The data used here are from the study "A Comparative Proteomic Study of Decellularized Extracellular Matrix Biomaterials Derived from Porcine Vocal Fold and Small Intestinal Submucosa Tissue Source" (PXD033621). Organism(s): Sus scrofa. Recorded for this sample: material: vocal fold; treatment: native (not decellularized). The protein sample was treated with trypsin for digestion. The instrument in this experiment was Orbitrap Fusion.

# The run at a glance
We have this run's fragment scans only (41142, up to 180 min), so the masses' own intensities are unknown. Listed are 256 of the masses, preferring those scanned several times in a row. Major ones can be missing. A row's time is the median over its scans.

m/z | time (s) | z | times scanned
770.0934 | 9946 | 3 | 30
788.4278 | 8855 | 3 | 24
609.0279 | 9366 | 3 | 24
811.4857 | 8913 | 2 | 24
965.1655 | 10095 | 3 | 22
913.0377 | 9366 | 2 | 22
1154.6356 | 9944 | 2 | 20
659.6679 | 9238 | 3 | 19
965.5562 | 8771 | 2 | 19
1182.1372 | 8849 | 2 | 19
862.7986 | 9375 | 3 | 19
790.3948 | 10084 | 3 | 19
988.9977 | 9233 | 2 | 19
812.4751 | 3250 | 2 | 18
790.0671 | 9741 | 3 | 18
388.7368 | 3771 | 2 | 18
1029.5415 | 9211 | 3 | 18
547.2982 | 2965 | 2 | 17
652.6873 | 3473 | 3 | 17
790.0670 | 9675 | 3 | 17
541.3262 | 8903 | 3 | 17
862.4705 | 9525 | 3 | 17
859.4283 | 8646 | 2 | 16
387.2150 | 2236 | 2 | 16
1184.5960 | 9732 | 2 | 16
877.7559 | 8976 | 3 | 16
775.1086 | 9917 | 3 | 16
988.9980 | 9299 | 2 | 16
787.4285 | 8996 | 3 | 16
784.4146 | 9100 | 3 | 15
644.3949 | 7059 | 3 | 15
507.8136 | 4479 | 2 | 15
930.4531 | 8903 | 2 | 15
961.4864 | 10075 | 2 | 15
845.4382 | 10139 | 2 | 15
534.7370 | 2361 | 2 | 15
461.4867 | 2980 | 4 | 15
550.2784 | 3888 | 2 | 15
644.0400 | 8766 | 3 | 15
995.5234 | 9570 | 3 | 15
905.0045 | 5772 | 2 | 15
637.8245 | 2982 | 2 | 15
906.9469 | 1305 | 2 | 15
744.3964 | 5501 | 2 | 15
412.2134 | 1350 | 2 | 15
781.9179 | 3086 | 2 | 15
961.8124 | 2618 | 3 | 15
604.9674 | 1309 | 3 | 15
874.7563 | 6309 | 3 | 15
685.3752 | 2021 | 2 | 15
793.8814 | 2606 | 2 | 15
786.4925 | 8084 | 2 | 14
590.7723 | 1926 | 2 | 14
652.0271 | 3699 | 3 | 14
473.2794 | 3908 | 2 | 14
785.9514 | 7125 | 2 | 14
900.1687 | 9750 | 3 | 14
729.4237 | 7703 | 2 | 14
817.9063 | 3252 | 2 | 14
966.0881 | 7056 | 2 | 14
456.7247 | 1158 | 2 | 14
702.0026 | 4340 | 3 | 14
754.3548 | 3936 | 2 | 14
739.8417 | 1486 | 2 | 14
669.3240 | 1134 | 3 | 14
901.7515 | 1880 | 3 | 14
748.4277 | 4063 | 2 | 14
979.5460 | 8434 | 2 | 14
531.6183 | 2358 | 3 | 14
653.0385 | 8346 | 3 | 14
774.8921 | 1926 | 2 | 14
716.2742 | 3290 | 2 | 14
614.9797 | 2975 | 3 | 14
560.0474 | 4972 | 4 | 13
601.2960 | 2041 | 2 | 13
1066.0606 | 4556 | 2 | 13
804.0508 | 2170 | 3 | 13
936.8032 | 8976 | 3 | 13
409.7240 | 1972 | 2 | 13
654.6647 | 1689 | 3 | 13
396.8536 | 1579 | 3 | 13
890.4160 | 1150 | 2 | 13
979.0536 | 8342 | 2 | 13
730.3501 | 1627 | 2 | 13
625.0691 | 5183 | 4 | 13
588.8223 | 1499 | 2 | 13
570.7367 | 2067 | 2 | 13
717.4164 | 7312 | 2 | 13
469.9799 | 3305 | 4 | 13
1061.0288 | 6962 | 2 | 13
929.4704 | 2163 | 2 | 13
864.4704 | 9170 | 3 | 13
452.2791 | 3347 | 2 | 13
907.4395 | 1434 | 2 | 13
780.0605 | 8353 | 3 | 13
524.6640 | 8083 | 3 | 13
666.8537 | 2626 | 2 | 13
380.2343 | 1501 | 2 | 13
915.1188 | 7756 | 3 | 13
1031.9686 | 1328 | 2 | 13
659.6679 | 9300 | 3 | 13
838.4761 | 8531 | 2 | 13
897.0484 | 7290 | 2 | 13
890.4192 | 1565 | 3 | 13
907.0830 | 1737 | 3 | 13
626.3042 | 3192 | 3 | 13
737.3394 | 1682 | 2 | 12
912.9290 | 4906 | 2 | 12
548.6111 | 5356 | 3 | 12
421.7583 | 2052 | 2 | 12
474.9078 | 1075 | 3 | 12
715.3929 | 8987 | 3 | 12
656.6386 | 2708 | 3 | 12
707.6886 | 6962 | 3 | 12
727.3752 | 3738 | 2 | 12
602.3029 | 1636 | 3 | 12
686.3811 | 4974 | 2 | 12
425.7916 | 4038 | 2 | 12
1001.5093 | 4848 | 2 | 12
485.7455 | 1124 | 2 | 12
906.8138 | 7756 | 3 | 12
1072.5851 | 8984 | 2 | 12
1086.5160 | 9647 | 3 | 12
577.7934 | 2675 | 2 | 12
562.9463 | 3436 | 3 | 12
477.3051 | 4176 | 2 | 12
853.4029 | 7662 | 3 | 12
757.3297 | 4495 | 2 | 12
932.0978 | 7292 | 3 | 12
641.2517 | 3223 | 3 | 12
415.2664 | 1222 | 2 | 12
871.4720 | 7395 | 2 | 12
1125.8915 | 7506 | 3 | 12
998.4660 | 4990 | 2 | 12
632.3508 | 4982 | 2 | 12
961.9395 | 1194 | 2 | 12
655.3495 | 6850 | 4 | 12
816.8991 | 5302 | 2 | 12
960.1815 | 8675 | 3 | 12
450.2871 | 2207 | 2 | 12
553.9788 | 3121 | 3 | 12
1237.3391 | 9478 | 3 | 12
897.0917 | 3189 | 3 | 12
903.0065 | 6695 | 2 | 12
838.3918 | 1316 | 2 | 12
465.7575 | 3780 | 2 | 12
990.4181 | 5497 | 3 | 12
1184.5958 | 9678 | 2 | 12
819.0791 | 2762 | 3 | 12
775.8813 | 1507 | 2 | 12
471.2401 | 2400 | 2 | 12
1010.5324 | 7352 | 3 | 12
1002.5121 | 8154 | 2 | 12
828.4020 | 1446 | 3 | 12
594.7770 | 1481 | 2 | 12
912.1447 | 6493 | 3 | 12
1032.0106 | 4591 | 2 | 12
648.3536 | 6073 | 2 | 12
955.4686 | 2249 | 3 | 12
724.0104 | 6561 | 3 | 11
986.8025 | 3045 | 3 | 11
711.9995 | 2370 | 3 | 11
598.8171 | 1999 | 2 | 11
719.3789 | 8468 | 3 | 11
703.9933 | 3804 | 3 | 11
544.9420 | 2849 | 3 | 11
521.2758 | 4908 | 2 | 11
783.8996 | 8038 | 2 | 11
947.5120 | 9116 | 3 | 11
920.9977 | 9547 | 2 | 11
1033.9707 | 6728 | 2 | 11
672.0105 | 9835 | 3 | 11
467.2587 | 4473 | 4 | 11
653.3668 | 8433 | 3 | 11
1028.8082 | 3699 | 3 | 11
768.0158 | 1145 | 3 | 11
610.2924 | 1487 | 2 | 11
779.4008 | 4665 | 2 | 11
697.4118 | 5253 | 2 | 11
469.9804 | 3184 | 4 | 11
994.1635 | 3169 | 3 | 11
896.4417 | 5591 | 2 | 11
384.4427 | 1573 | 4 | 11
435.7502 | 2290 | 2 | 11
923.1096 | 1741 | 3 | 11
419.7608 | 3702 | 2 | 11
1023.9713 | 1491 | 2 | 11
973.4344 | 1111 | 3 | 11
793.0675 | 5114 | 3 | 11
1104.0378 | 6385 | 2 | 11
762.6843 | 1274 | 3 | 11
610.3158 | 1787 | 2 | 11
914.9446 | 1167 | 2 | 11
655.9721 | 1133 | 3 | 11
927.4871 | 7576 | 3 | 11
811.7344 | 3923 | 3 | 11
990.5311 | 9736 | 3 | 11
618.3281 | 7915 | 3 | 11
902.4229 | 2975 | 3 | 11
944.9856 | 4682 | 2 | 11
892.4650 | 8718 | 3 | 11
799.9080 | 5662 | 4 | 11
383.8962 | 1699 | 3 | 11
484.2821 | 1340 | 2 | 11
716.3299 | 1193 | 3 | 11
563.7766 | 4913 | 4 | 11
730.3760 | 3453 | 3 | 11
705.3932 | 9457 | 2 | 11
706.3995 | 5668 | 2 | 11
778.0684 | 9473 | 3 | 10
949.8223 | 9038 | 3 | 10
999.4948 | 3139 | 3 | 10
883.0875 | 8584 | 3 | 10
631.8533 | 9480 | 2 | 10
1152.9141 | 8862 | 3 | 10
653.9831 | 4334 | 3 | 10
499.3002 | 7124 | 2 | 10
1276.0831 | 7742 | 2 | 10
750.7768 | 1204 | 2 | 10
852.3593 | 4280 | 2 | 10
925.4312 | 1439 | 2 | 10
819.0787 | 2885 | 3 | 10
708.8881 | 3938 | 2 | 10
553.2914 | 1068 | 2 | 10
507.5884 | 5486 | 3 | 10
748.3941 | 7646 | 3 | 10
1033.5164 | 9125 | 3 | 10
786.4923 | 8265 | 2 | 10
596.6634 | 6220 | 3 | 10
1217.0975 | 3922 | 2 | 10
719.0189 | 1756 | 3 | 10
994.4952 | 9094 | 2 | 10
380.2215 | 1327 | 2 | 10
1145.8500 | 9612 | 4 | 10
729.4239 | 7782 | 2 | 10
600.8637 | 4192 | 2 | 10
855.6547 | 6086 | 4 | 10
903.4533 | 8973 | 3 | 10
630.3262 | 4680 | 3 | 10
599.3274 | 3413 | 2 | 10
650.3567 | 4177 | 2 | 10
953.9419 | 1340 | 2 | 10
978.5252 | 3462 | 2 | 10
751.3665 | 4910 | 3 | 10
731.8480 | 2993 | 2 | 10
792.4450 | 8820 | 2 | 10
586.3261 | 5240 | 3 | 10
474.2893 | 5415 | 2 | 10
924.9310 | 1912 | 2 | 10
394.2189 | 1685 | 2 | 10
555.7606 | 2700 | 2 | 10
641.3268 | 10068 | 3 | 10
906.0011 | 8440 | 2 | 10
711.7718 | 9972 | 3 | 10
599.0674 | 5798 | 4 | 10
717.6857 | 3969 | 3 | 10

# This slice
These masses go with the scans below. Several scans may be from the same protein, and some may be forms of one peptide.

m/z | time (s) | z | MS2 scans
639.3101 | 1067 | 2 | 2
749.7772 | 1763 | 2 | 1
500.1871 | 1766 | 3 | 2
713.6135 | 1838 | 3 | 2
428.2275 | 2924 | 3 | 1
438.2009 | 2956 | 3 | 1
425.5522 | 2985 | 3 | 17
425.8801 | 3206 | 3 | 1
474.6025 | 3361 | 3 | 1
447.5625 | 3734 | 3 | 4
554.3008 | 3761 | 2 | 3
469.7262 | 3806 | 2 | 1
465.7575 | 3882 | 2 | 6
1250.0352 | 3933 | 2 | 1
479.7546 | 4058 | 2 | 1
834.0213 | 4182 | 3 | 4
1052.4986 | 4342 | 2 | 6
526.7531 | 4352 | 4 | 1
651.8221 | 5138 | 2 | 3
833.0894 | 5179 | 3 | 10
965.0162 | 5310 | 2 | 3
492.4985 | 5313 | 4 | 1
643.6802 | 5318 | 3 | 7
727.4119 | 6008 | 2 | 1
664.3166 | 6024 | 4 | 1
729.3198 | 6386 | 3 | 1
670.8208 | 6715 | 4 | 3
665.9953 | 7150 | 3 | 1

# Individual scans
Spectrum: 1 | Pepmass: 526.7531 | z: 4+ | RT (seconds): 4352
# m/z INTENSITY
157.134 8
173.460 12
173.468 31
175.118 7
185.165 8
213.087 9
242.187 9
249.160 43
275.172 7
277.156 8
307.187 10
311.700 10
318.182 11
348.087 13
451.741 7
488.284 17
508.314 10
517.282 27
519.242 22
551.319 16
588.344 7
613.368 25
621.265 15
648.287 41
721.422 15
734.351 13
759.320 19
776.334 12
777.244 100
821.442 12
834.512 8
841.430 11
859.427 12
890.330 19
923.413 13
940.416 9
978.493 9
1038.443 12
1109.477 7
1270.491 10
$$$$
Matches:
1) LKPDPVALC(cm)ADFQEDEQK (near certain, 99%)
Protein: Albumin (ALB, P08835)
Identified fragments:
y5: 648.287
y4: 519.242
y6-NH3: 759.320
b5: 551.319
b7: 721.422
int C(cm)AD: 348.087
y7: 923.413
y8: 1038.443
y10: 1270.491
b2: 242.187
b9-NH3: 978.493
b8: 834.512
y2: 275.172
y9: 1109.477

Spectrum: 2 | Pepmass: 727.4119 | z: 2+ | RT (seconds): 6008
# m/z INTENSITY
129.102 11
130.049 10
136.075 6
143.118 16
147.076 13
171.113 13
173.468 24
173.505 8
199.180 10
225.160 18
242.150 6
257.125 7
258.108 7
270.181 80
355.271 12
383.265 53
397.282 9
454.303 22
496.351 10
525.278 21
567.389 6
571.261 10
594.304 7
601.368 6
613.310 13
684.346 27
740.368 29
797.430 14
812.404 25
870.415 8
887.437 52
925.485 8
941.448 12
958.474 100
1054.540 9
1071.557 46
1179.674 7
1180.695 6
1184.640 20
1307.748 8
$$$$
Matches:
1) GLVLIAFSQHLQQ (near certain, 99%)
Protein: Albumin (ALB, P08835)
Identified fragments:
y8: 958.474
b3: 270.181
b4: 383.265
y7: 887.437
y9: 1071.557
y6: 740.368
y4: 525.278
y10: 1184.640
a2: 143.118
b2: 171.113
y1: 147.076
a4: 355.271
y8-NH3: 941.448
b5: 496.351
y1-NH3: 130.049
int VLIA: 397.282
y9-NH3: 1054.540
y7-NH3: 870.415
b12: 1307.748
y2-H2O: 257.125
y2-NH3: 258.108
b6: 567.389
int LQ: 242.150

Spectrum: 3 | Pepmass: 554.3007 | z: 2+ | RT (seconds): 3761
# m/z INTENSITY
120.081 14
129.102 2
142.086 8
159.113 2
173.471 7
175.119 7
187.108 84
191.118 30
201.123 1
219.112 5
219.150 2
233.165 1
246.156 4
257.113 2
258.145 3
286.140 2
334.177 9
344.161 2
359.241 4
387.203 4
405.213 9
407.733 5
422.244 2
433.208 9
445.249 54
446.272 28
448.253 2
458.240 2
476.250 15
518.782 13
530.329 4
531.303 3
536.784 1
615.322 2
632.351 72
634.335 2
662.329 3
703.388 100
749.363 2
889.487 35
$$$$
Matches:
1) AFK(cm)AWSLAR (likely, 75%)
2) another sequence or form (long shot, 25%)
Protein: Albumin (ALB, P08835), if the peptide is right
Identified fragments:
y6: 703.388
y5: 632.351
y7 2+: 445.249
y7: 889.487
a2: 191.118
y4: 446.272
b4: 476.250
immonium F: 120.081
y8 2+: 518.782
b3: 405.213
int FK(cm): 334.177
y1: 175.119
b2: 219.112
b3-H2O: 387.203
y3: 359.241
y2: 246.156
b5: 662.329
int K(cm)A: 258.145
b4-H2O: 458.240
a5: 634.335
a4: 448.253
y5-NH3: 615.322
b6: 749.363
int SL: 201.123

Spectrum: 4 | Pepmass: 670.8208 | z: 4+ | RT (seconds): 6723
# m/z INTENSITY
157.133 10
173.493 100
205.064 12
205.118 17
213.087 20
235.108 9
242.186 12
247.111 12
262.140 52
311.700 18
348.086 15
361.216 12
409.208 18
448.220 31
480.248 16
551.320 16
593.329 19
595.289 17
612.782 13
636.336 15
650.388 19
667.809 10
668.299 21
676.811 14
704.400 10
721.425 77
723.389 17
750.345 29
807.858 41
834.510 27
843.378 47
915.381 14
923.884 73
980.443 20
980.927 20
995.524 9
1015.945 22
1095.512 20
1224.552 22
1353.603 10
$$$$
Matches: unknown

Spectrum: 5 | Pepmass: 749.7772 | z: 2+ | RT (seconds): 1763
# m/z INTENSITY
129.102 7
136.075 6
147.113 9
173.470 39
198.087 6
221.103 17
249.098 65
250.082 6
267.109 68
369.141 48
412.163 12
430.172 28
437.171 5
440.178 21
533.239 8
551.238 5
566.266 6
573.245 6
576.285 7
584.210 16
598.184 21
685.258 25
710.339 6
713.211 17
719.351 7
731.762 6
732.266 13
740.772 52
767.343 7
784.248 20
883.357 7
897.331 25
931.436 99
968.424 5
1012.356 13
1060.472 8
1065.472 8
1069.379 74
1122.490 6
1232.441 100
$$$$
Matches:
1) EHYGDLADC(cm)C(cm)EK (near certain, 99%)
Protein: Albumin (ALB, P08835)
Identified fragments:
y10: 1232.441
y9: 1069.379
b2: 267.109
b2-H2O: 249.098
prec-H2O 2+: 740.772
b3: 430.172
y11 2+: 685.258
y7: 897.331
y4: 598.184
y6: 784.248
y5: 713.211
b5-H2O: 584.210
y8: 1012.356
b3-H2O: 412.163
y1: 147.113
y1-H2O: 129.102
b8-H2O: 883.357
immonium Y: 136.075
y3: 437.171

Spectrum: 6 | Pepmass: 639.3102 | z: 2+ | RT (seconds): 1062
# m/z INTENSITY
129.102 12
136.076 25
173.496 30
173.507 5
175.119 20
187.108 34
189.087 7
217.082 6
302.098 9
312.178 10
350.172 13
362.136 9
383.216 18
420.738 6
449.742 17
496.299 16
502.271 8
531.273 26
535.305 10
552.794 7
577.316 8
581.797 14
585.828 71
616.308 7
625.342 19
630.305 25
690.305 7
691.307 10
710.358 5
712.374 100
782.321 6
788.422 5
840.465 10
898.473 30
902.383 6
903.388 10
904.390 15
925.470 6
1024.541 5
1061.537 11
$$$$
Matches:
1) DTYK(cm)SEIAHR (likely, 75%)
2) another sequence or form (long shot, 25%)
Protein: Albumin (ALB, P08835), if the peptide is right
Identified fragments:
y6: 712.374
y7: 898.473
y8 2+: 531.273
prec-H2O 2+: 630.305
immonium Y: 136.076
y1: 175.119
y5: 625.342
y3: 383.216
y7 2+: 449.742
y4: 496.299
y9 2+: 581.797
int YK(cm): 350.172
y8: 1061.537
y2: 312.178
b3-H2O: 362.136
a2: 189.087
b2: 217.082
b6: 782.321

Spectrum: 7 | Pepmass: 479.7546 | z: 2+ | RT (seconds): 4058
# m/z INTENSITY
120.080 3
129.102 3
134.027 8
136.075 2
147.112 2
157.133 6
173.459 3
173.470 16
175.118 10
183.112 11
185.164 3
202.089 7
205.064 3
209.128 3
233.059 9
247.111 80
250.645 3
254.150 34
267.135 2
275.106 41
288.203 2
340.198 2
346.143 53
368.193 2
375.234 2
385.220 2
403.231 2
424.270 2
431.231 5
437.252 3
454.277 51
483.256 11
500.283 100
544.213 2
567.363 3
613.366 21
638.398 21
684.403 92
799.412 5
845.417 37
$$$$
Matches:
1) LC(cm)AIPS(fo)LR (very likely, 90%)
Protein: Albumin (ALB, P08835)
Identified fragments:
y4: 500.283
y6: 684.403
a2: 247.111
b3: 346.143
b2: 275.106
y7: 845.417
y5: 613.366
y4-NH3: 483.256
y1: 175.118
int C(cm)A: 233.059
int C(cm)A-CO: 205.064
y4 2+: 250.645
y3: 403.231
y2: 288.203
y3-H2O: 385.220

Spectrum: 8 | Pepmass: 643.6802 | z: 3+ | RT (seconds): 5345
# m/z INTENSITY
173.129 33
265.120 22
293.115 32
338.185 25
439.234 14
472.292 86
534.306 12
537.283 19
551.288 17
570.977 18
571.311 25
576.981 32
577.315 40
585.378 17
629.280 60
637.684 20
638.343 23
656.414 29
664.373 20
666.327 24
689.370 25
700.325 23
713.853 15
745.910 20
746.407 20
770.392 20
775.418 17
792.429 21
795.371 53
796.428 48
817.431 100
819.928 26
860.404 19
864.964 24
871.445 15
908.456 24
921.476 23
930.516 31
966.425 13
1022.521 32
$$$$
Matches:
1) SIHTLFGDKLC(cm)AIPSLR (near certain, 99%)
Protein: Albumin (ALB, P08835)
Identified fragments:
y7: 817.431
y4: 472.292
y14 2+: 796.428
y15 3+ isotope: 577.315
a2: 173.129
y15 3+: 576.981
y8: 930.516
y6: 656.414
b3: 338.185
y12 2+: 689.370
y15 2+: 864.964
y13 2+ isotope: 746.407
prec-H2O 3+: 637.684
y13 2+: 745.910
y5: 585.378
b8: 871.445
b4: 439.234
b5-H2O: 534.306

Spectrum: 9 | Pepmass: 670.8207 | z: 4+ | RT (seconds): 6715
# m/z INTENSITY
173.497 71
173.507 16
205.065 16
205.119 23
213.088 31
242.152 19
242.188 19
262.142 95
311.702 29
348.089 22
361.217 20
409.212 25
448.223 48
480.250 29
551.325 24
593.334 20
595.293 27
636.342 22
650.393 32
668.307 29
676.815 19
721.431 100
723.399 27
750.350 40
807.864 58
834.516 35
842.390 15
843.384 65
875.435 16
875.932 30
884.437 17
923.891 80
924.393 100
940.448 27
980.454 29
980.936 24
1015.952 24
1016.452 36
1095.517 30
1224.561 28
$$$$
Matches: none found

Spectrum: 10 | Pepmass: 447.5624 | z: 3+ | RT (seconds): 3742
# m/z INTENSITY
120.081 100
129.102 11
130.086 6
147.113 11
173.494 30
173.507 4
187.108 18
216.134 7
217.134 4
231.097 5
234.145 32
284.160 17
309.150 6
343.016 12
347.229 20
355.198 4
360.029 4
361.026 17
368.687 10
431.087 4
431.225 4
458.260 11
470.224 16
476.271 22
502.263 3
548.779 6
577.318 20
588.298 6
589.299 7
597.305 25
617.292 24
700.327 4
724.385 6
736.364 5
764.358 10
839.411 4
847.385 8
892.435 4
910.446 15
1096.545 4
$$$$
Matches:
1) FPK(cm)ADFTEISK (likely, 75%)
2) another sequence or form (long shot, 25%)
Protein: Albumin (ALB, P08835), if the peptide is right
Identified fragments:
immonium F: 120.081
y2: 234.145
y10 2+: 597.305
b5: 617.292
y4: 476.271
y3: 347.229
y5: 577.318
int PK(cm): 284.160
int PK(cm)AD: 470.224
y8: 910.446
y4-H2O: 458.260
y1-H2O: 129.102
y1: 147.113
b6: 764.358
y2-H2O: 216.134
a5: 589.299
y10-H2O 2+: 588.298
y1-NH3: 130.086
y6: 724.385
y9 2+: 548.779
b5 2+: 309.150
int TE: 231.097
a6: 736.364
y7: 839.411
int PK(cm)A: 355.198
y9: 1096.545
b3: 431.225
y8-H2O: 892.435
a2: 217.134
b4: 502.263

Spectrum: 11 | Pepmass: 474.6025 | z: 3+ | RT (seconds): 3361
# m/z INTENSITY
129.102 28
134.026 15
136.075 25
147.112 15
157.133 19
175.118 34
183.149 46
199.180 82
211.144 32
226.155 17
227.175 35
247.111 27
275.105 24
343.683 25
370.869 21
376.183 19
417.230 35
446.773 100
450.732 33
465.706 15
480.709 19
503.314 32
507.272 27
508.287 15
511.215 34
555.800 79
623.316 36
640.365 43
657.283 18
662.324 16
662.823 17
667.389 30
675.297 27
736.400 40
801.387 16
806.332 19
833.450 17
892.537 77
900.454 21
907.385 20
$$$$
Matches:
1) AAC(cm)LLPKIEHLR (very likely, 90%)
Protein: Albumin (ALB, P08835)
Identified fragments:
y7 2+: 446.773
y7: 892.537
y10 2+: 640.365
y1: 175.118
y8 2+: 503.314
y5: 667.389
int KIEH: 508.287

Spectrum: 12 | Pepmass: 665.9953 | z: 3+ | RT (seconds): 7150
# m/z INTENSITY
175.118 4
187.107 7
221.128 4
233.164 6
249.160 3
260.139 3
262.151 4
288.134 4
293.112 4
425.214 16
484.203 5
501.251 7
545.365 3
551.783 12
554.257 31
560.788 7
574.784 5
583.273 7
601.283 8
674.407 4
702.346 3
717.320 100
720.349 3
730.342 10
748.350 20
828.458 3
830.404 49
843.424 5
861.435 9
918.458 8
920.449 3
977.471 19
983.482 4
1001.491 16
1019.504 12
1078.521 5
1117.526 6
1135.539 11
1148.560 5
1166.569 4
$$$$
Matches:
1) EAK(cm)DVFLGTFLYEYSR (likely, 70%)
2) another sequence or form (long shot, 30%)
Protein: a variant or close relative of Albumin (ALB, P08835), if the peptide is right
Identified fragments:
y5: 717.320
y6: 830.404
y4: 554.257
b6: 748.350
y7: 977.471
y3: 425.214
b9-H2O: 1001.491
b9: 1019.504
y9: 1135.539
b6-H2O: 730.342
b7: 861.435
b8: 918.458
b5: 601.283
b5-H2O: 583.273
b9-H2O 2+: 501.251
y9-H2O: 1117.526
b10-H2O: 1148.560
y8: 1078.521
b4-H2O: 484.203
b10-H2O 2+: 574.784
b7-H2O: 843.424
b10: 1166.569
y2: 262.151
y1: 175.118
int YE: 293.112

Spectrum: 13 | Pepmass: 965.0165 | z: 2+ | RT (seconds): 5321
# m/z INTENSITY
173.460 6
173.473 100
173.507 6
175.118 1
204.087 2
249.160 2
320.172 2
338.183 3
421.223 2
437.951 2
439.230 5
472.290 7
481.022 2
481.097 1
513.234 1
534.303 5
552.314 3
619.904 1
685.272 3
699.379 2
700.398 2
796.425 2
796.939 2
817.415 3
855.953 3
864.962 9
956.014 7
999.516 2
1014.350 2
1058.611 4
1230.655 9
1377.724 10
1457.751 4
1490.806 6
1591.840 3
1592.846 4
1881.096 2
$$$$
Same neutral mass as scan 8, at another charge and at about the same time. Shared peaks include scan 8's b3, b4, y4, y7, y14 2+ and y15 2+.
Matches:
1) SIHTLFGDKLC(cm)AIPSLR (near certain, 99%)
Protein: Albumin (ALB, P08835)
Identified fragments:
y12: 1377.724
y11: 1230.655
y15 2+: 864.962
y4: 472.290
prec-H2O 2+: 956.014
y13: 1490.806
b4: 439.230
b5-H2O: 534.303
y14 isotope: 1592.846
b13: 1457.751
y9: 1058.611
y14: 1591.840
b3: 338.183
y15-H2O 2+: 855.953
y7: 817.415
b5: 552.314
b4-H2O: 421.223
y14 2+: 796.425
b6: 699.379
b9: 999.516
b3-H2O: 320.172
y1: 175.118

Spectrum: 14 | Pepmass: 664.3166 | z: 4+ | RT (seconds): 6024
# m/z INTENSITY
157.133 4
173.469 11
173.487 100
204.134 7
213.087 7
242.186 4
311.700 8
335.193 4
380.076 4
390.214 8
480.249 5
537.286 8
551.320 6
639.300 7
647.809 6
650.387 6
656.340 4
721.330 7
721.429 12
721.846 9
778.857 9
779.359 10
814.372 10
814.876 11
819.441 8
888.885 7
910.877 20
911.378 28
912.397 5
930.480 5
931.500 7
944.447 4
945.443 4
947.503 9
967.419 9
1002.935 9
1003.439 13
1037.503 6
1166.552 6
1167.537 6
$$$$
Matches: unknown

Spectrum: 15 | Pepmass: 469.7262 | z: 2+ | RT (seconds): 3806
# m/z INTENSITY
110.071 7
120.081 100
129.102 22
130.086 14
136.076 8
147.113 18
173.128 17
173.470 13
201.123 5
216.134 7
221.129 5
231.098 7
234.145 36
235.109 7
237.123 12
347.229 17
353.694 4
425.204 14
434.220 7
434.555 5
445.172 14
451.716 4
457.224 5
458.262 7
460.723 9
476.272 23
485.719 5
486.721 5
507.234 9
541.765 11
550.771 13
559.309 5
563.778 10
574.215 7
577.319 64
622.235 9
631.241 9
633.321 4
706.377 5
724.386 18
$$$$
Matches:
1) (fo)-ADFTEISK (very likely, 90%)
Protein: Albumin (ALB, P08835)
Identified fragments:
immonium F: 120.081
y5: 577.319
y2: 234.145
y4: 476.272
y1-H2O: 129.102
y6: 724.386
y1: 147.113
int IS-CO: 173.128
y3: 347.229
b4-H2O: 445.172
y1-NH3: 130.086
prec-H2O 2+: 460.723
b5-H2O: 574.215
int TE: 231.098
y4-H2O: 458.262
y2-H2O: 216.134
int IS: 201.123
y6-H2O: 706.377
y5-H2O: 559.309
y6-H2O 2+: 353.694

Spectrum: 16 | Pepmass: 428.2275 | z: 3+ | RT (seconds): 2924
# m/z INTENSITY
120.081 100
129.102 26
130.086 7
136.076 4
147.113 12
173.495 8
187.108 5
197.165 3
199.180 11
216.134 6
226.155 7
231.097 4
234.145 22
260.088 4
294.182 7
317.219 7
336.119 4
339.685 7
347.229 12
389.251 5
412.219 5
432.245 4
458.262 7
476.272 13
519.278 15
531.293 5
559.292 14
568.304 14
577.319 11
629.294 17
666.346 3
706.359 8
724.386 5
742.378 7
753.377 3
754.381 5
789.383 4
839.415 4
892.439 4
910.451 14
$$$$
Compared with scan 15, this peptide measures about 344.22 Da heavier. Recurring here: that scan's y1, y2, y3, y4, y5 and y6.
Matches:
1) FPKADFTEISK (near certain, 99%)
Protein: Albumin (ALB, P08835)
Identified fragments:
immonium F: 120.081
y1-H2O: 129.102
y2: 234.145
y10 2+: 568.304
y8: 910.451
b5: 559.292
y4: 476.272
y3: 347.229
y1: 147.113
y5: 577.319
b6: 706.359
int PK: 226.155
y4-H2O: 458.262
y1-NH3: 130.086
y2-H2O: 216.134
a5: 531.293
y6: 724.386
int PKAD: 412.219
y7: 839.415
y8-H2O: 892.439
int TE: 231.097

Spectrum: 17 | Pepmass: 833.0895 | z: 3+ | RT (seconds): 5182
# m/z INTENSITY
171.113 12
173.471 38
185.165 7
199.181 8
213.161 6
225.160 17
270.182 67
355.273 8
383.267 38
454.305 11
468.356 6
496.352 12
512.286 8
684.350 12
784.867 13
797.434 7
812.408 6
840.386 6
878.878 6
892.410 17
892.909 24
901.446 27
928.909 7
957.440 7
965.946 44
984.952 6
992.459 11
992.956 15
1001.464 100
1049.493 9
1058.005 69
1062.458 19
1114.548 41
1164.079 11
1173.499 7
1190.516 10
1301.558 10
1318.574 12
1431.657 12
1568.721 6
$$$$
Compared with scan 2, this peptide measures about 1043.44 Da heavier. The peaks in common include scan 2's b2, b3, b4 and b5. Moved by the same mass: that scan's y1 to 1190.516 (y9 here), y4 to 1568.721 (y12 here).
Matches:
1) GLVLIAFSQHLQQC(cm)PYEEHVK (near certain, 99%)
Protein: Albumin (ALB, P08835)
Identified fragments:
y16 2+: 1001.464
b3: 270.182
y15 2+: 965.946
y18 2+: 1114.548
b4: 383.267
y7: 901.446
y14 2+ isotope: 892.909
y8: 1062.458
y14 2+: 892.410
y16-NH3 2+: 992.956
y12 2+: 784.867
b2: 171.113
y11: 1431.657
y10: 1318.574
b5: 496.352
y16-H2O 2+: 992.459
y19 2+: 1164.079
y9: 1190.516
y10-NH3: 1301.558
a4: 355.273
y4: 512.286
int LV-CO: 185.165
y9-NH3: 1173.499
y15-NH3 2+: 957.440
a5: 468.356
int LV: 213.161
y12: 1568.721
y13-NH3 2+: 840.386

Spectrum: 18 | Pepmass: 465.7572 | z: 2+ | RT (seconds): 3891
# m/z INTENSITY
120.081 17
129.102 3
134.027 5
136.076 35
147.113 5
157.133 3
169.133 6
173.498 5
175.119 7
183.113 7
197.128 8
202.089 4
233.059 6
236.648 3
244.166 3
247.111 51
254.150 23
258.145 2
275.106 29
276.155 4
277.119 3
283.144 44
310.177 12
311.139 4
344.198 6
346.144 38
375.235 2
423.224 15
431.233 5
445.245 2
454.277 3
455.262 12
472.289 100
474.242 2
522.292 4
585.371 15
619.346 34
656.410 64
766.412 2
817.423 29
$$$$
Compared with scan 7, this peptide measures about 27.99 Da lighter. The peaks in common include that scan's b2, b3 and y1. Shifted by that mass, divided by the ion's charge: that scan's y3 to 375.235, y4 to 472.289, y4 2+ to 236.648, y5 to 585.371, y6 to 656.410.
Matches:
1) LC(cm)AIPSLR (near certain, 99%)
Protein: Albumin (ALB, P08835)
Identified fragments:
y4: 472.289
y6: 656.410
a2: 247.111
b3: 346.144
y7: 817.423
b2: 275.106
y5: 585.371
y4-NH3: 455.262
y1: 175.119
int C(cm)A: 233.059
y4-H2O: 454.277
y4 2+: 236.648
y3: 375.235
Probably co-isolated: YFPVFEK [z=2] - y1 147.113, y2 276.155, b2 311.139, y3 423.224, y4 522.292, y5 619.346, y6 766.412

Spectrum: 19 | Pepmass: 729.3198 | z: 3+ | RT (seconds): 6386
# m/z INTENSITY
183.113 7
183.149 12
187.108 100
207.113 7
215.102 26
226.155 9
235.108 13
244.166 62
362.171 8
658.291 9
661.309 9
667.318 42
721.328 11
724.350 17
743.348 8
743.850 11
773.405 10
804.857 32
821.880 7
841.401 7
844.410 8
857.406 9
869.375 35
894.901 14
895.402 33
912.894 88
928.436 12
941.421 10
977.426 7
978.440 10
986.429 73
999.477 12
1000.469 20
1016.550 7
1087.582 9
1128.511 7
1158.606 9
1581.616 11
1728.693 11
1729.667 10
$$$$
Matches:
1) DVFSEC(cm)C(cm)QAADKAAC(cm)LLPK (near certain, 99%)
Protein: Albumin (ALB, P08835)
Identified fragments:
a2: 187.108
y16 2+: 912.894
y17 2+: 986.429
y2: 244.166
y15 2+: 869.375
y14 2+: 804.857
b2: 215.102
y13 2+: 724.350
int FS: 235.108
y10: 1087.582
y2-H2O: 226.155
b3: 362.171
y9: 1016.550
y17-H2O 2+: 977.426
int FS-CO: 207.113
Probably co-isolated: QVEQEKSEIQAALEEAEASLEHEEGK [z=4] - y7 841.401, y8 928.436, y9 999.477, y10 1128.511

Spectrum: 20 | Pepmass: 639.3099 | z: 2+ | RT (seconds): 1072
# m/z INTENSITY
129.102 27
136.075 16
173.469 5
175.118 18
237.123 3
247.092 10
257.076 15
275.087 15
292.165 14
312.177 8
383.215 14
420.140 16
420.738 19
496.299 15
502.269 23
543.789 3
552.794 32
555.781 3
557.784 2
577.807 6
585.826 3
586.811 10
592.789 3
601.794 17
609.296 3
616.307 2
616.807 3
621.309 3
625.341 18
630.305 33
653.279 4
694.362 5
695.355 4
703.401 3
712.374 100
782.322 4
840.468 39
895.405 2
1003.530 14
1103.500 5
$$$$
Matches: no confident match

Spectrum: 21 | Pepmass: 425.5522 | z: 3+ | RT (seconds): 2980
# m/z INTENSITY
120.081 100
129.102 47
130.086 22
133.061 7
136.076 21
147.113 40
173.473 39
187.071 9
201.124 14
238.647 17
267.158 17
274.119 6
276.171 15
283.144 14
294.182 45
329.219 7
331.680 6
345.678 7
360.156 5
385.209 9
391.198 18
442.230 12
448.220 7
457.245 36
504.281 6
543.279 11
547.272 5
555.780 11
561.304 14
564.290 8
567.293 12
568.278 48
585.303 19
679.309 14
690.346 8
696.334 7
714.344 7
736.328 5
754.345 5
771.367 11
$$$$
Matches:
1) FKDLGEQYFK (near certain, 99%)
Protein: Albumin (ALB, P08835)
Identified fragments:
immonium F: 120.081
y4-NH3: 568.278
y1-H2O: 129.102
y2: 294.182
y1: 147.113
y3: 457.245
y1-NH3: 130.086
immonium Y: 136.076
y4: 585.303
b3: 391.198
b2: 276.171
b5: 561.304
y4-H2O: 567.293
y9-NH3 2+: 555.780
y6: 771.367
int GE: 187.071
b6: 690.346
y9 2+: 564.290
y5: 714.344
y5-H2O: 696.334
b6 2+: 345.678
b4: 504.281
y6-NH3: 754.345

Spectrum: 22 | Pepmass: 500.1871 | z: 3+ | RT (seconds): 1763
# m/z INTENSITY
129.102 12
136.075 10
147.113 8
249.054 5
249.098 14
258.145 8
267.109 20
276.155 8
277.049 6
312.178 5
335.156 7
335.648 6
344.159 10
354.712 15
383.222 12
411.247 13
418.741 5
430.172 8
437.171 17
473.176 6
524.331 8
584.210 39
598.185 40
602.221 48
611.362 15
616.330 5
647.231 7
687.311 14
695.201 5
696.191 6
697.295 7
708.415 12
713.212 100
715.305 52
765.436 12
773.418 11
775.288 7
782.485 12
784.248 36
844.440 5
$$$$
Same neutral mass as scan 5, in a different charge state and at about the same time. The peaks in common include that scan's b2, b3, y1, y3, y4, y5 and y6.
Matches:
1) EHYGDLADC(cm)C(cm)EK (near certain, 99%)
Protein: Albumin (ALB, P08835)
Identified fragments:
y5: 713.212
b6: 715.305
b5: 602.221
y4: 598.185
b5-H2O: 584.210
y6: 784.248
b2: 267.109
y3: 437.171
a6: 687.311
b2-H2O: 249.098
y1-H2O: 129.102
immonium Y: 136.075
y2-H2O: 258.145
y2: 276.155
b3: 430.172
y1: 147.113
b6-H2O: 697.295
y5-NH3: 696.191
int DC(cm): 277.049
int HYGD: 473.176
y5-H2O: 695.201
int DC(cm)-CO: 249.054
Probably co-isolated: QEYDEAGPSIVHR [z=3] - y2 312.178, y3 411.247, y4 524.331, y5 611.362, y6 708.415, y7 765.436

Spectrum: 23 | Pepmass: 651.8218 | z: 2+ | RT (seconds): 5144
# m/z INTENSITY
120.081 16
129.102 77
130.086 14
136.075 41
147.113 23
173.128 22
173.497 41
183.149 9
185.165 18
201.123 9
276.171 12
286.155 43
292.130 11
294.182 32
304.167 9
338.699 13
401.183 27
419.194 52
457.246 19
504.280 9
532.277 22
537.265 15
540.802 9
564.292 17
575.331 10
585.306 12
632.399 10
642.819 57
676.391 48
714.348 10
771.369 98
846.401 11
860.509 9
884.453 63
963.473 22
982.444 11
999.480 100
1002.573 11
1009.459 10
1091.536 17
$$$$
Against scan 21, the neutral mass is about 27.99 Da heavier. Shared peaks include scan 21's y1, y2, y3, y4, y5, y6 and y9 2+. Shifted by that mass: scan 21's b2 to 304.167, b3 to 419.194, b4 to 532.277.
Matches:
1) (fo)-FKDLGEQYFK (very likely, 90%)
Protein: Albumin (ALB, P08835)
Identified fragments:
y8: 999.480
y6: 771.369
y1-H2O: 129.102
y7: 884.453
prec-H2O 2+: 642.819
b3: 419.194
b2-H2O: 286.155
immonium Y: 136.075
y2: 294.182
b3-H2O: 401.183
y1: 147.113
b4: 532.277
y3: 457.246
y9 2+: 564.292
immonium F: 120.081
y1-NH3: 130.086
y4: 585.306
a2: 276.171
int QY: 292.130
b7: 846.401
y8-NH3: 982.444
y5: 714.348
b8: 1009.459
b2: 304.167
a4: 504.280

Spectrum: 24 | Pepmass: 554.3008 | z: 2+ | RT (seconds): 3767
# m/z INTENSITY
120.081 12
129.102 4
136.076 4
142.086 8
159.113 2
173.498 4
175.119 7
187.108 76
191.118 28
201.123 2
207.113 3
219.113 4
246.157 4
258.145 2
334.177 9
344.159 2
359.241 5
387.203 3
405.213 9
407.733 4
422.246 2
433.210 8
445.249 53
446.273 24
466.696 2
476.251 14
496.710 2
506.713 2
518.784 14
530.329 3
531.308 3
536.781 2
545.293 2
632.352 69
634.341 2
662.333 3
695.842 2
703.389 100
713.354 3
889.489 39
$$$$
Matches:
1) AFK(cm)AWSLAR (likely, 75%)
2) another sequence or form (long shot, 25%)
Protein: Albumin (ALB, P08835), if the peptide is right
Identified fragments:
y6: 703.389
y5: 632.352
y7 2+: 445.249
y7: 889.489
a2: 191.118
y4: 446.273
b4: 476.251
y8 2+: 518.784
immonium F: 120.081
b3: 405.213
int FK(cm): 334.177
y1: 175.119
y3: 359.241
b2: 219.113
y2: 246.157
b3-H2O: 387.203
b5: 662.333
int K(cm)A: 258.145
int SL: 201.123
prec-H2O 2+: 545.293

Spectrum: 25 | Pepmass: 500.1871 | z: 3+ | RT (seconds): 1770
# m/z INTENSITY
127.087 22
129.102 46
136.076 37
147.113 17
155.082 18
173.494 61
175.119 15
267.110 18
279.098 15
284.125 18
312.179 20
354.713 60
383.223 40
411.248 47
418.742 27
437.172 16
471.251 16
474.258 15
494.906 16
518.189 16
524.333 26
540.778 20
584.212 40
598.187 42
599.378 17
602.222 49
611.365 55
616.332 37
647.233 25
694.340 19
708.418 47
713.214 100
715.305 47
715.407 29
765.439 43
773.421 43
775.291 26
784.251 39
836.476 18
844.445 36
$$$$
The same precursor as scan 22 and at about the same time. The peaks in common include that scan's b2, b5, b6, y1, y3, y4, y5 and y6.
Matches:
1) EHYGDLADC(cm)C(cm)EK (near certain, 99%)
Protein: Albumin (ALB, P08835)
Identified fragments:
y5: 713.214
b5: 602.222
b6: 715.305
y1-H2O: 129.102
y4: 598.187
b5-H2O: 584.212
y6: 784.251
immonium Y: 136.076
b2: 267.110
y1: 147.113
y3: 437.172
Probably co-isolated: QEYDEAGPSIVHR [z=3] - y1 175.119, y2 312.179, y3 411.248, y4 524.333, y5 611.365, y6 708.418, y7 765.439, y8 836.476

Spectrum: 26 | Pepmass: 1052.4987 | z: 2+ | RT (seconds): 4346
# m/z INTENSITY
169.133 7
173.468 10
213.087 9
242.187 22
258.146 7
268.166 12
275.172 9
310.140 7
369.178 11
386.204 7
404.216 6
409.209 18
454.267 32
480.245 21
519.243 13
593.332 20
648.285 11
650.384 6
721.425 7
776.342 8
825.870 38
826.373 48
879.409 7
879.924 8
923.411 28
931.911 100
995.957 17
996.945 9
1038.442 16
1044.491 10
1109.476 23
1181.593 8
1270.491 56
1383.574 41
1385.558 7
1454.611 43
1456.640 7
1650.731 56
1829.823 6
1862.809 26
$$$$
The same neutral mass as scan 1, in a different charge state and at about the same time. The peaks in common include scan 1's b7, y2, y4, y5, y7, y8, y9 and y10.
Matches:
1) LKPDPVALC(cm)ADFQEDEQK (near certain, 99%)
Protein: Albumin (ALB, P08835)
Identified fragments:
y16 2+: 931.911
y14: 1650.731
y10: 1270.491
y14 2+ isotope: 826.373
y12: 1454.611
y11: 1383.574
y14 2+: 825.870
b4: 454.267
y7: 923.411
y16: 1862.809
y9: 1109.476
b2: 242.187
int PDPVA: 480.245
int PDPVAL: 593.332
int PDPV: 409.209
y17 2+: 995.957
y8: 1038.442
y4: 519.243
int PVA: 268.166
y5: 648.285
y2: 275.172
int PD: 213.087
b11: 1181.593
y6: 776.342
b7: 721.425
y3-H2O: 386.204
y2-NH3: 258.146
int PDP: 310.140
b16: 1829.823
y3: 404.216
b6: 650.384

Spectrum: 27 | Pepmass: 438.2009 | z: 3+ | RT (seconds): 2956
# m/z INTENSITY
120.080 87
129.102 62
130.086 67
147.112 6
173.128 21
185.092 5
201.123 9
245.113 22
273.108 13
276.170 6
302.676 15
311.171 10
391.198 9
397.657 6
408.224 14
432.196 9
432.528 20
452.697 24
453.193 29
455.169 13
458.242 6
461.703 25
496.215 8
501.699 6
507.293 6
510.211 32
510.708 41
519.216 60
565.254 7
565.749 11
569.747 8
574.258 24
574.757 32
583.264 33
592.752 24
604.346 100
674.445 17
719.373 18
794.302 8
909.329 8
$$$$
Relative to scan 21, this peptide measures about 37.95 Da heavier. The peaks in common include scan 21's b2, b3 and y1. Moved by the same mass, divided by the ion's charge: that scan's y9 2+ to 583.264.
Matches:
1) FKDLGEQYFK, carrying a calcium ion in place of two protons (+37.947 Da) at an undetermined site (very likely, 90%)
Protein: Albumin (ALB, P08835)
Identified fragments:
immonium F: 120.080
y1-NH3: 130.086
y1-H2O: 129.102
y8 2+: 519.216
y8-NH3 2+: 510.708
y9 2+: 583.264
y9-NH3 2+: 574.757
b8 2+: 510.211
y7-NH3 2+: 453.193
y7 2+: 461.703
y7-H2O 2+: 452.697
y9-H2O 2+: 574.258
prec-NH3 3+: 432.528
b3: 391.198
prec-H2O 3+: 432.196
y1: 147.112
b2: 276.170
b8-NH3 2+: 501.699

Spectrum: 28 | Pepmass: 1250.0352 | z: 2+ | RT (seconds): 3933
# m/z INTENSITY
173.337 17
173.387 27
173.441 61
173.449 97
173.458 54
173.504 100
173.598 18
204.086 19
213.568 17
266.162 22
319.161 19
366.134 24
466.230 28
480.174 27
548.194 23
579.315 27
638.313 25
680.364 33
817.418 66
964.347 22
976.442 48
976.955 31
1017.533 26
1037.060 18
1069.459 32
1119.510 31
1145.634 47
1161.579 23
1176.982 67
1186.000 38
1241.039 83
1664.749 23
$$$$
Matches:
1) TC(cm)VADESAENC(cm)DKSIHTLFGDK (toss-up, 50%)
2) TC(cm)VADESAENC(cm)DKSLHTLFGDK (toss-up, 50%)
Protein: Albumin (ALB, P08835)
Identified fragments (top candidate):
prec-H2O 2+: 1241.039
b21 2+: 1176.982
y7: 817.418
y17 2+: 976.442
y10: 1145.634
y6: 680.364
y19 2+: 1069.459
y4: 466.230
y5: 579.315
y9: 1017.533
b5: 548.194
y14: 1664.749
b9: 964.347
y3: 319.161

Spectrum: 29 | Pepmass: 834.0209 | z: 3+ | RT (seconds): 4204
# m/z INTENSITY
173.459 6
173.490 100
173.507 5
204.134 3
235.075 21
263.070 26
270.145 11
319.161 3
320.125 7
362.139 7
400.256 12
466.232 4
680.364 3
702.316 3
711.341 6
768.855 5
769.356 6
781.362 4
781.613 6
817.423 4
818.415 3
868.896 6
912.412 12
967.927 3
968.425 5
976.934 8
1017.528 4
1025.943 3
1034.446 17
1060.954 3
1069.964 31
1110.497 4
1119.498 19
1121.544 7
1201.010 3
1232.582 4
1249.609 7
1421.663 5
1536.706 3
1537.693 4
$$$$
Matches:
1) TC(cm)VADESAEN(deam)C(cm)DKSIHTLFGDK (likely, 65%)
2) TC(cm)VADESAEN(deam)C(cm)DKSLHTLFGDK (long shot, 35%)
Protein: Albumin (ALB, P08835)
Identified fragments (top candidate):
y19 2+: 1069.964
b2: 263.070
a2: 235.075
y20 2+: 1119.498
y18 2+: 1034.446
y16 2+: 912.412
y17 2+: 976.934
b3: 362.139
int FGD: 320.125
y15 2+: 868.896
y13 2+ isotope: 769.356
y12 2+: 711.341
y13 2+: 768.855
y17-NH3 2+: 968.425
y12: 1421.663
y7: 817.423
y4: 466.232
y20-H2O 2+: 1110.497
y19-H2O 2+: 1060.954
y17-H2O 2+: 967.927
y13: 1536.706
y6: 680.364
y3: 319.161

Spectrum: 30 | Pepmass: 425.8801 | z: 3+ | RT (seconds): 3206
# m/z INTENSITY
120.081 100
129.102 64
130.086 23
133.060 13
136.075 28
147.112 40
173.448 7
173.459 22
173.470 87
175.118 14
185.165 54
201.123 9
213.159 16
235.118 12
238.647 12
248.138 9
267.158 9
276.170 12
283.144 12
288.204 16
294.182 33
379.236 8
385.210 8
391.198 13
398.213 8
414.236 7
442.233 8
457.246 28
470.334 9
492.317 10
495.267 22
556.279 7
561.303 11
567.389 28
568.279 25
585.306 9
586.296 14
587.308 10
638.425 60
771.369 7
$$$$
Compared with scan 21, the neutral mass is about 0.98 Da heavier. Shared peaks include that scan's b2, b3, b5, y1, y2 and y3.
Matches:
1) FKDLGEQ(deam)YFK (very likely, 85%)
2) another sequence or form (long shot, 15%)
Protein: Albumin (ALB, P08835)
Identified fragments:
immonium F: 120.081
y1-H2O: 129.102
y1: 147.112
y2: 294.182
y3: 457.246
immonium Y: 136.075
y4-H2O: 568.279
y1-NH3: 130.086
b3: 391.198
b2: 276.170
b5: 561.303
int KDLG: 414.236

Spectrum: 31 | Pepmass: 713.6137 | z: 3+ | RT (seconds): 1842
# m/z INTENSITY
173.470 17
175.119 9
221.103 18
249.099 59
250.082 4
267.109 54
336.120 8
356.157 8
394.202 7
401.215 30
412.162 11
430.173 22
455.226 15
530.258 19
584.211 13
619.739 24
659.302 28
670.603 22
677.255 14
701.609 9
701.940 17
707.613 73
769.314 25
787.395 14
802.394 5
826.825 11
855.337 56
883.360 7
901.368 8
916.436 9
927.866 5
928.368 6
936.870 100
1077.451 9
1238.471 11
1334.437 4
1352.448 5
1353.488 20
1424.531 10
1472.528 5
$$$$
Compared with scan 5, the neutral mass is about 640.28 Da heavier. The peaks in common include that scan's b2 and b3. Moved by the same mass: that scan's y1 to 787.395 (y6 here), y3 to 1077.451 (y8 here), y4 to 1238.471 (y9 here), y5 to 1353.488 (y10 here), y6 to 1424.531 (y11 here).
Matches:
1) EHYGDLADC(cm)C(cm)EKEEPER (near certain, 99%)
Protein: Albumin (ALB, P08835)
Identified fragments:
y15 2+: 936.870
prec-H2O 3+: 707.613
b2-H2O: 249.099
y14 2+: 855.337
b2: 267.109
y3: 401.215
y5: 659.302
y12 2+: 769.314
y9 2+: 619.739
b3: 430.173
y16 3+: 670.603
y10: 1353.488
y4: 530.258
y6: 787.395
y10 2+: 677.255
b5-H2O: 584.211
y13 2+: 826.825
y9: 1238.471
b3-H2O: 412.162
y11: 1424.531
y8: 1077.451
y1: 175.119
y7: 916.436
int YGD: 336.120
b8: 901.368
b8-H2O: 883.360
y6 2+: 394.202
y15-H2O 2+ isotope: 928.368
b11: 1352.448
y15-H2O 2+: 927.866
b11-H2O: 1334.437

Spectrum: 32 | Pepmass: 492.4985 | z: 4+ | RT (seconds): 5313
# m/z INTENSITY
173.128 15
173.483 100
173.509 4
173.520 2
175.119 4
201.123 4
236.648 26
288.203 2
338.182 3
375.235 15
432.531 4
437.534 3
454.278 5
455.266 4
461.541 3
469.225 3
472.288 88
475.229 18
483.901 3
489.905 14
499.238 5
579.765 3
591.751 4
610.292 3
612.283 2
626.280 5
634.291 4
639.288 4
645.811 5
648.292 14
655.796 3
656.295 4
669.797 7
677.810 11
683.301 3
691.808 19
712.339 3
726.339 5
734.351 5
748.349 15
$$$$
Against scan 13, the neutral mass is about 37.95 Da heavier. Shared peaks include that scan's b3, y1 and y4.
Matches:
1) SIHTLFGDKLC(cm)AIPSLR + a calcium ion in place of two protons (+37.947 Da) (site open) (very likely, 90%)
Protein: Albumin (ALB, P08835)
Identified fragments:
y4: 472.288
y4 2+: 236.648
b12 2+: 691.808
a2: 173.128
y3: 375.235
b13 2+: 748.349
b13 3+: 499.238
y4-H2O: 454.278
b2: 201.123
b11 2+: 656.295
y1: 175.119
y4-NH3: 455.266
b12 3+: 461.541
b3: 338.182
b12-NH3 2+: 683.301
y2: 288.203

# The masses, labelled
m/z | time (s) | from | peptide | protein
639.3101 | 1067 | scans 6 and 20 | DTYK(cm)SEIAHR (uncertain) | ALB, if the peptide is right
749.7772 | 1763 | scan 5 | EHYGDLADC(cm)C(cm)EK | ALB
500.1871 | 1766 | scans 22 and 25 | EHYGDLADC(cm)C(cm)EK | ALB
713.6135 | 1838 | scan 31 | EHYGDLADC(cm)C(cm)EKEEPER | ALB
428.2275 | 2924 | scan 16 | FPKADFTEISK | ALB
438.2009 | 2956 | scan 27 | FKDLGEQYFK, carrying a calcium ion in place of two protons (+37.947 Da) at an undetermined site | ALB
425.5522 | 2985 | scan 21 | FKDLGEQYFK | ALB
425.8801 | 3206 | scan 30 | FKDLGEQ(deam)YFK | ALB
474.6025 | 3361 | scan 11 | AAC(cm)LLPKIEHLR | ALB
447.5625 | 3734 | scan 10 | FPK(cm)ADFTEISK (uncertain) | ALB, if the peptide is right
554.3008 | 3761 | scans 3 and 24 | AFK(cm)AWSLAR (uncertain) | ALB, if the peptide is right
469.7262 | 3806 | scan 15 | (fo)-ADFTEISK | ALB
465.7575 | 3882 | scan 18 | LC(cm)AIPSLR | ALB
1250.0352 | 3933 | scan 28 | TC(cm)VADESAENC(cm)DKSIHTLFGDK (I or L uncertain) | ALB
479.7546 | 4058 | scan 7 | LC(cm)AIPS(fo)LR | ALB
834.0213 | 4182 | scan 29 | TC(cm)VADESAEN(deam)C(cm)DKSIHTLFGDK (I or L uncertain) | ALB
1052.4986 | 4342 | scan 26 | LKPDPVALC(cm)ADFQEDEQK | ALB
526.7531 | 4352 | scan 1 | LKPDPVALC(cm)ADFQEDEQK | ALB
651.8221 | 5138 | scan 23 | (fo)-FKDLGEQYFK | ALB
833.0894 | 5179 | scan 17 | GLVLIAFSQHLQQC(cm)PYEEHVK | ALB
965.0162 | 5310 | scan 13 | SIHTLFGDKLC(cm)AIPSLR | ALB
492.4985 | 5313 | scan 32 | SIHTLFGDKLC(cm)AIPSLR + a calcium ion in place of two protons (+37.947 Da) (site open) | ALB
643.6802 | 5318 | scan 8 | SIHTLFGDKLC(cm)AIPSLR | ALB
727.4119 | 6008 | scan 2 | GLVLIAFSQHLQQ | ALB
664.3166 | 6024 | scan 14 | not assigned | -
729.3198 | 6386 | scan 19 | DVFSEC(cm)C(cm)QAADKAAC(cm)LLPK | ALB
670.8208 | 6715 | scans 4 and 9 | not assigned | -
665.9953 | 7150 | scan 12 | EAK(cm)DVFLGTFLYEYSR (uncertain) | a variant or close relative of ALB, if the peptide is right

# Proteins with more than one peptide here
- Scans 1, 2, 5, 7, 8, 11, 13, 15, 16, 17, 18, 19, 21, 22, 23, 25, 26, 27, 28, 29, 30, 31 and 32: 13 peptides of Albumin (ALB, P08835). These scans cover residues 35-65, 76-122, 139-156, 186-209 and 246-256 of its 607 residues. Scans 3, 6, 10, 12 and 24 may belong here too.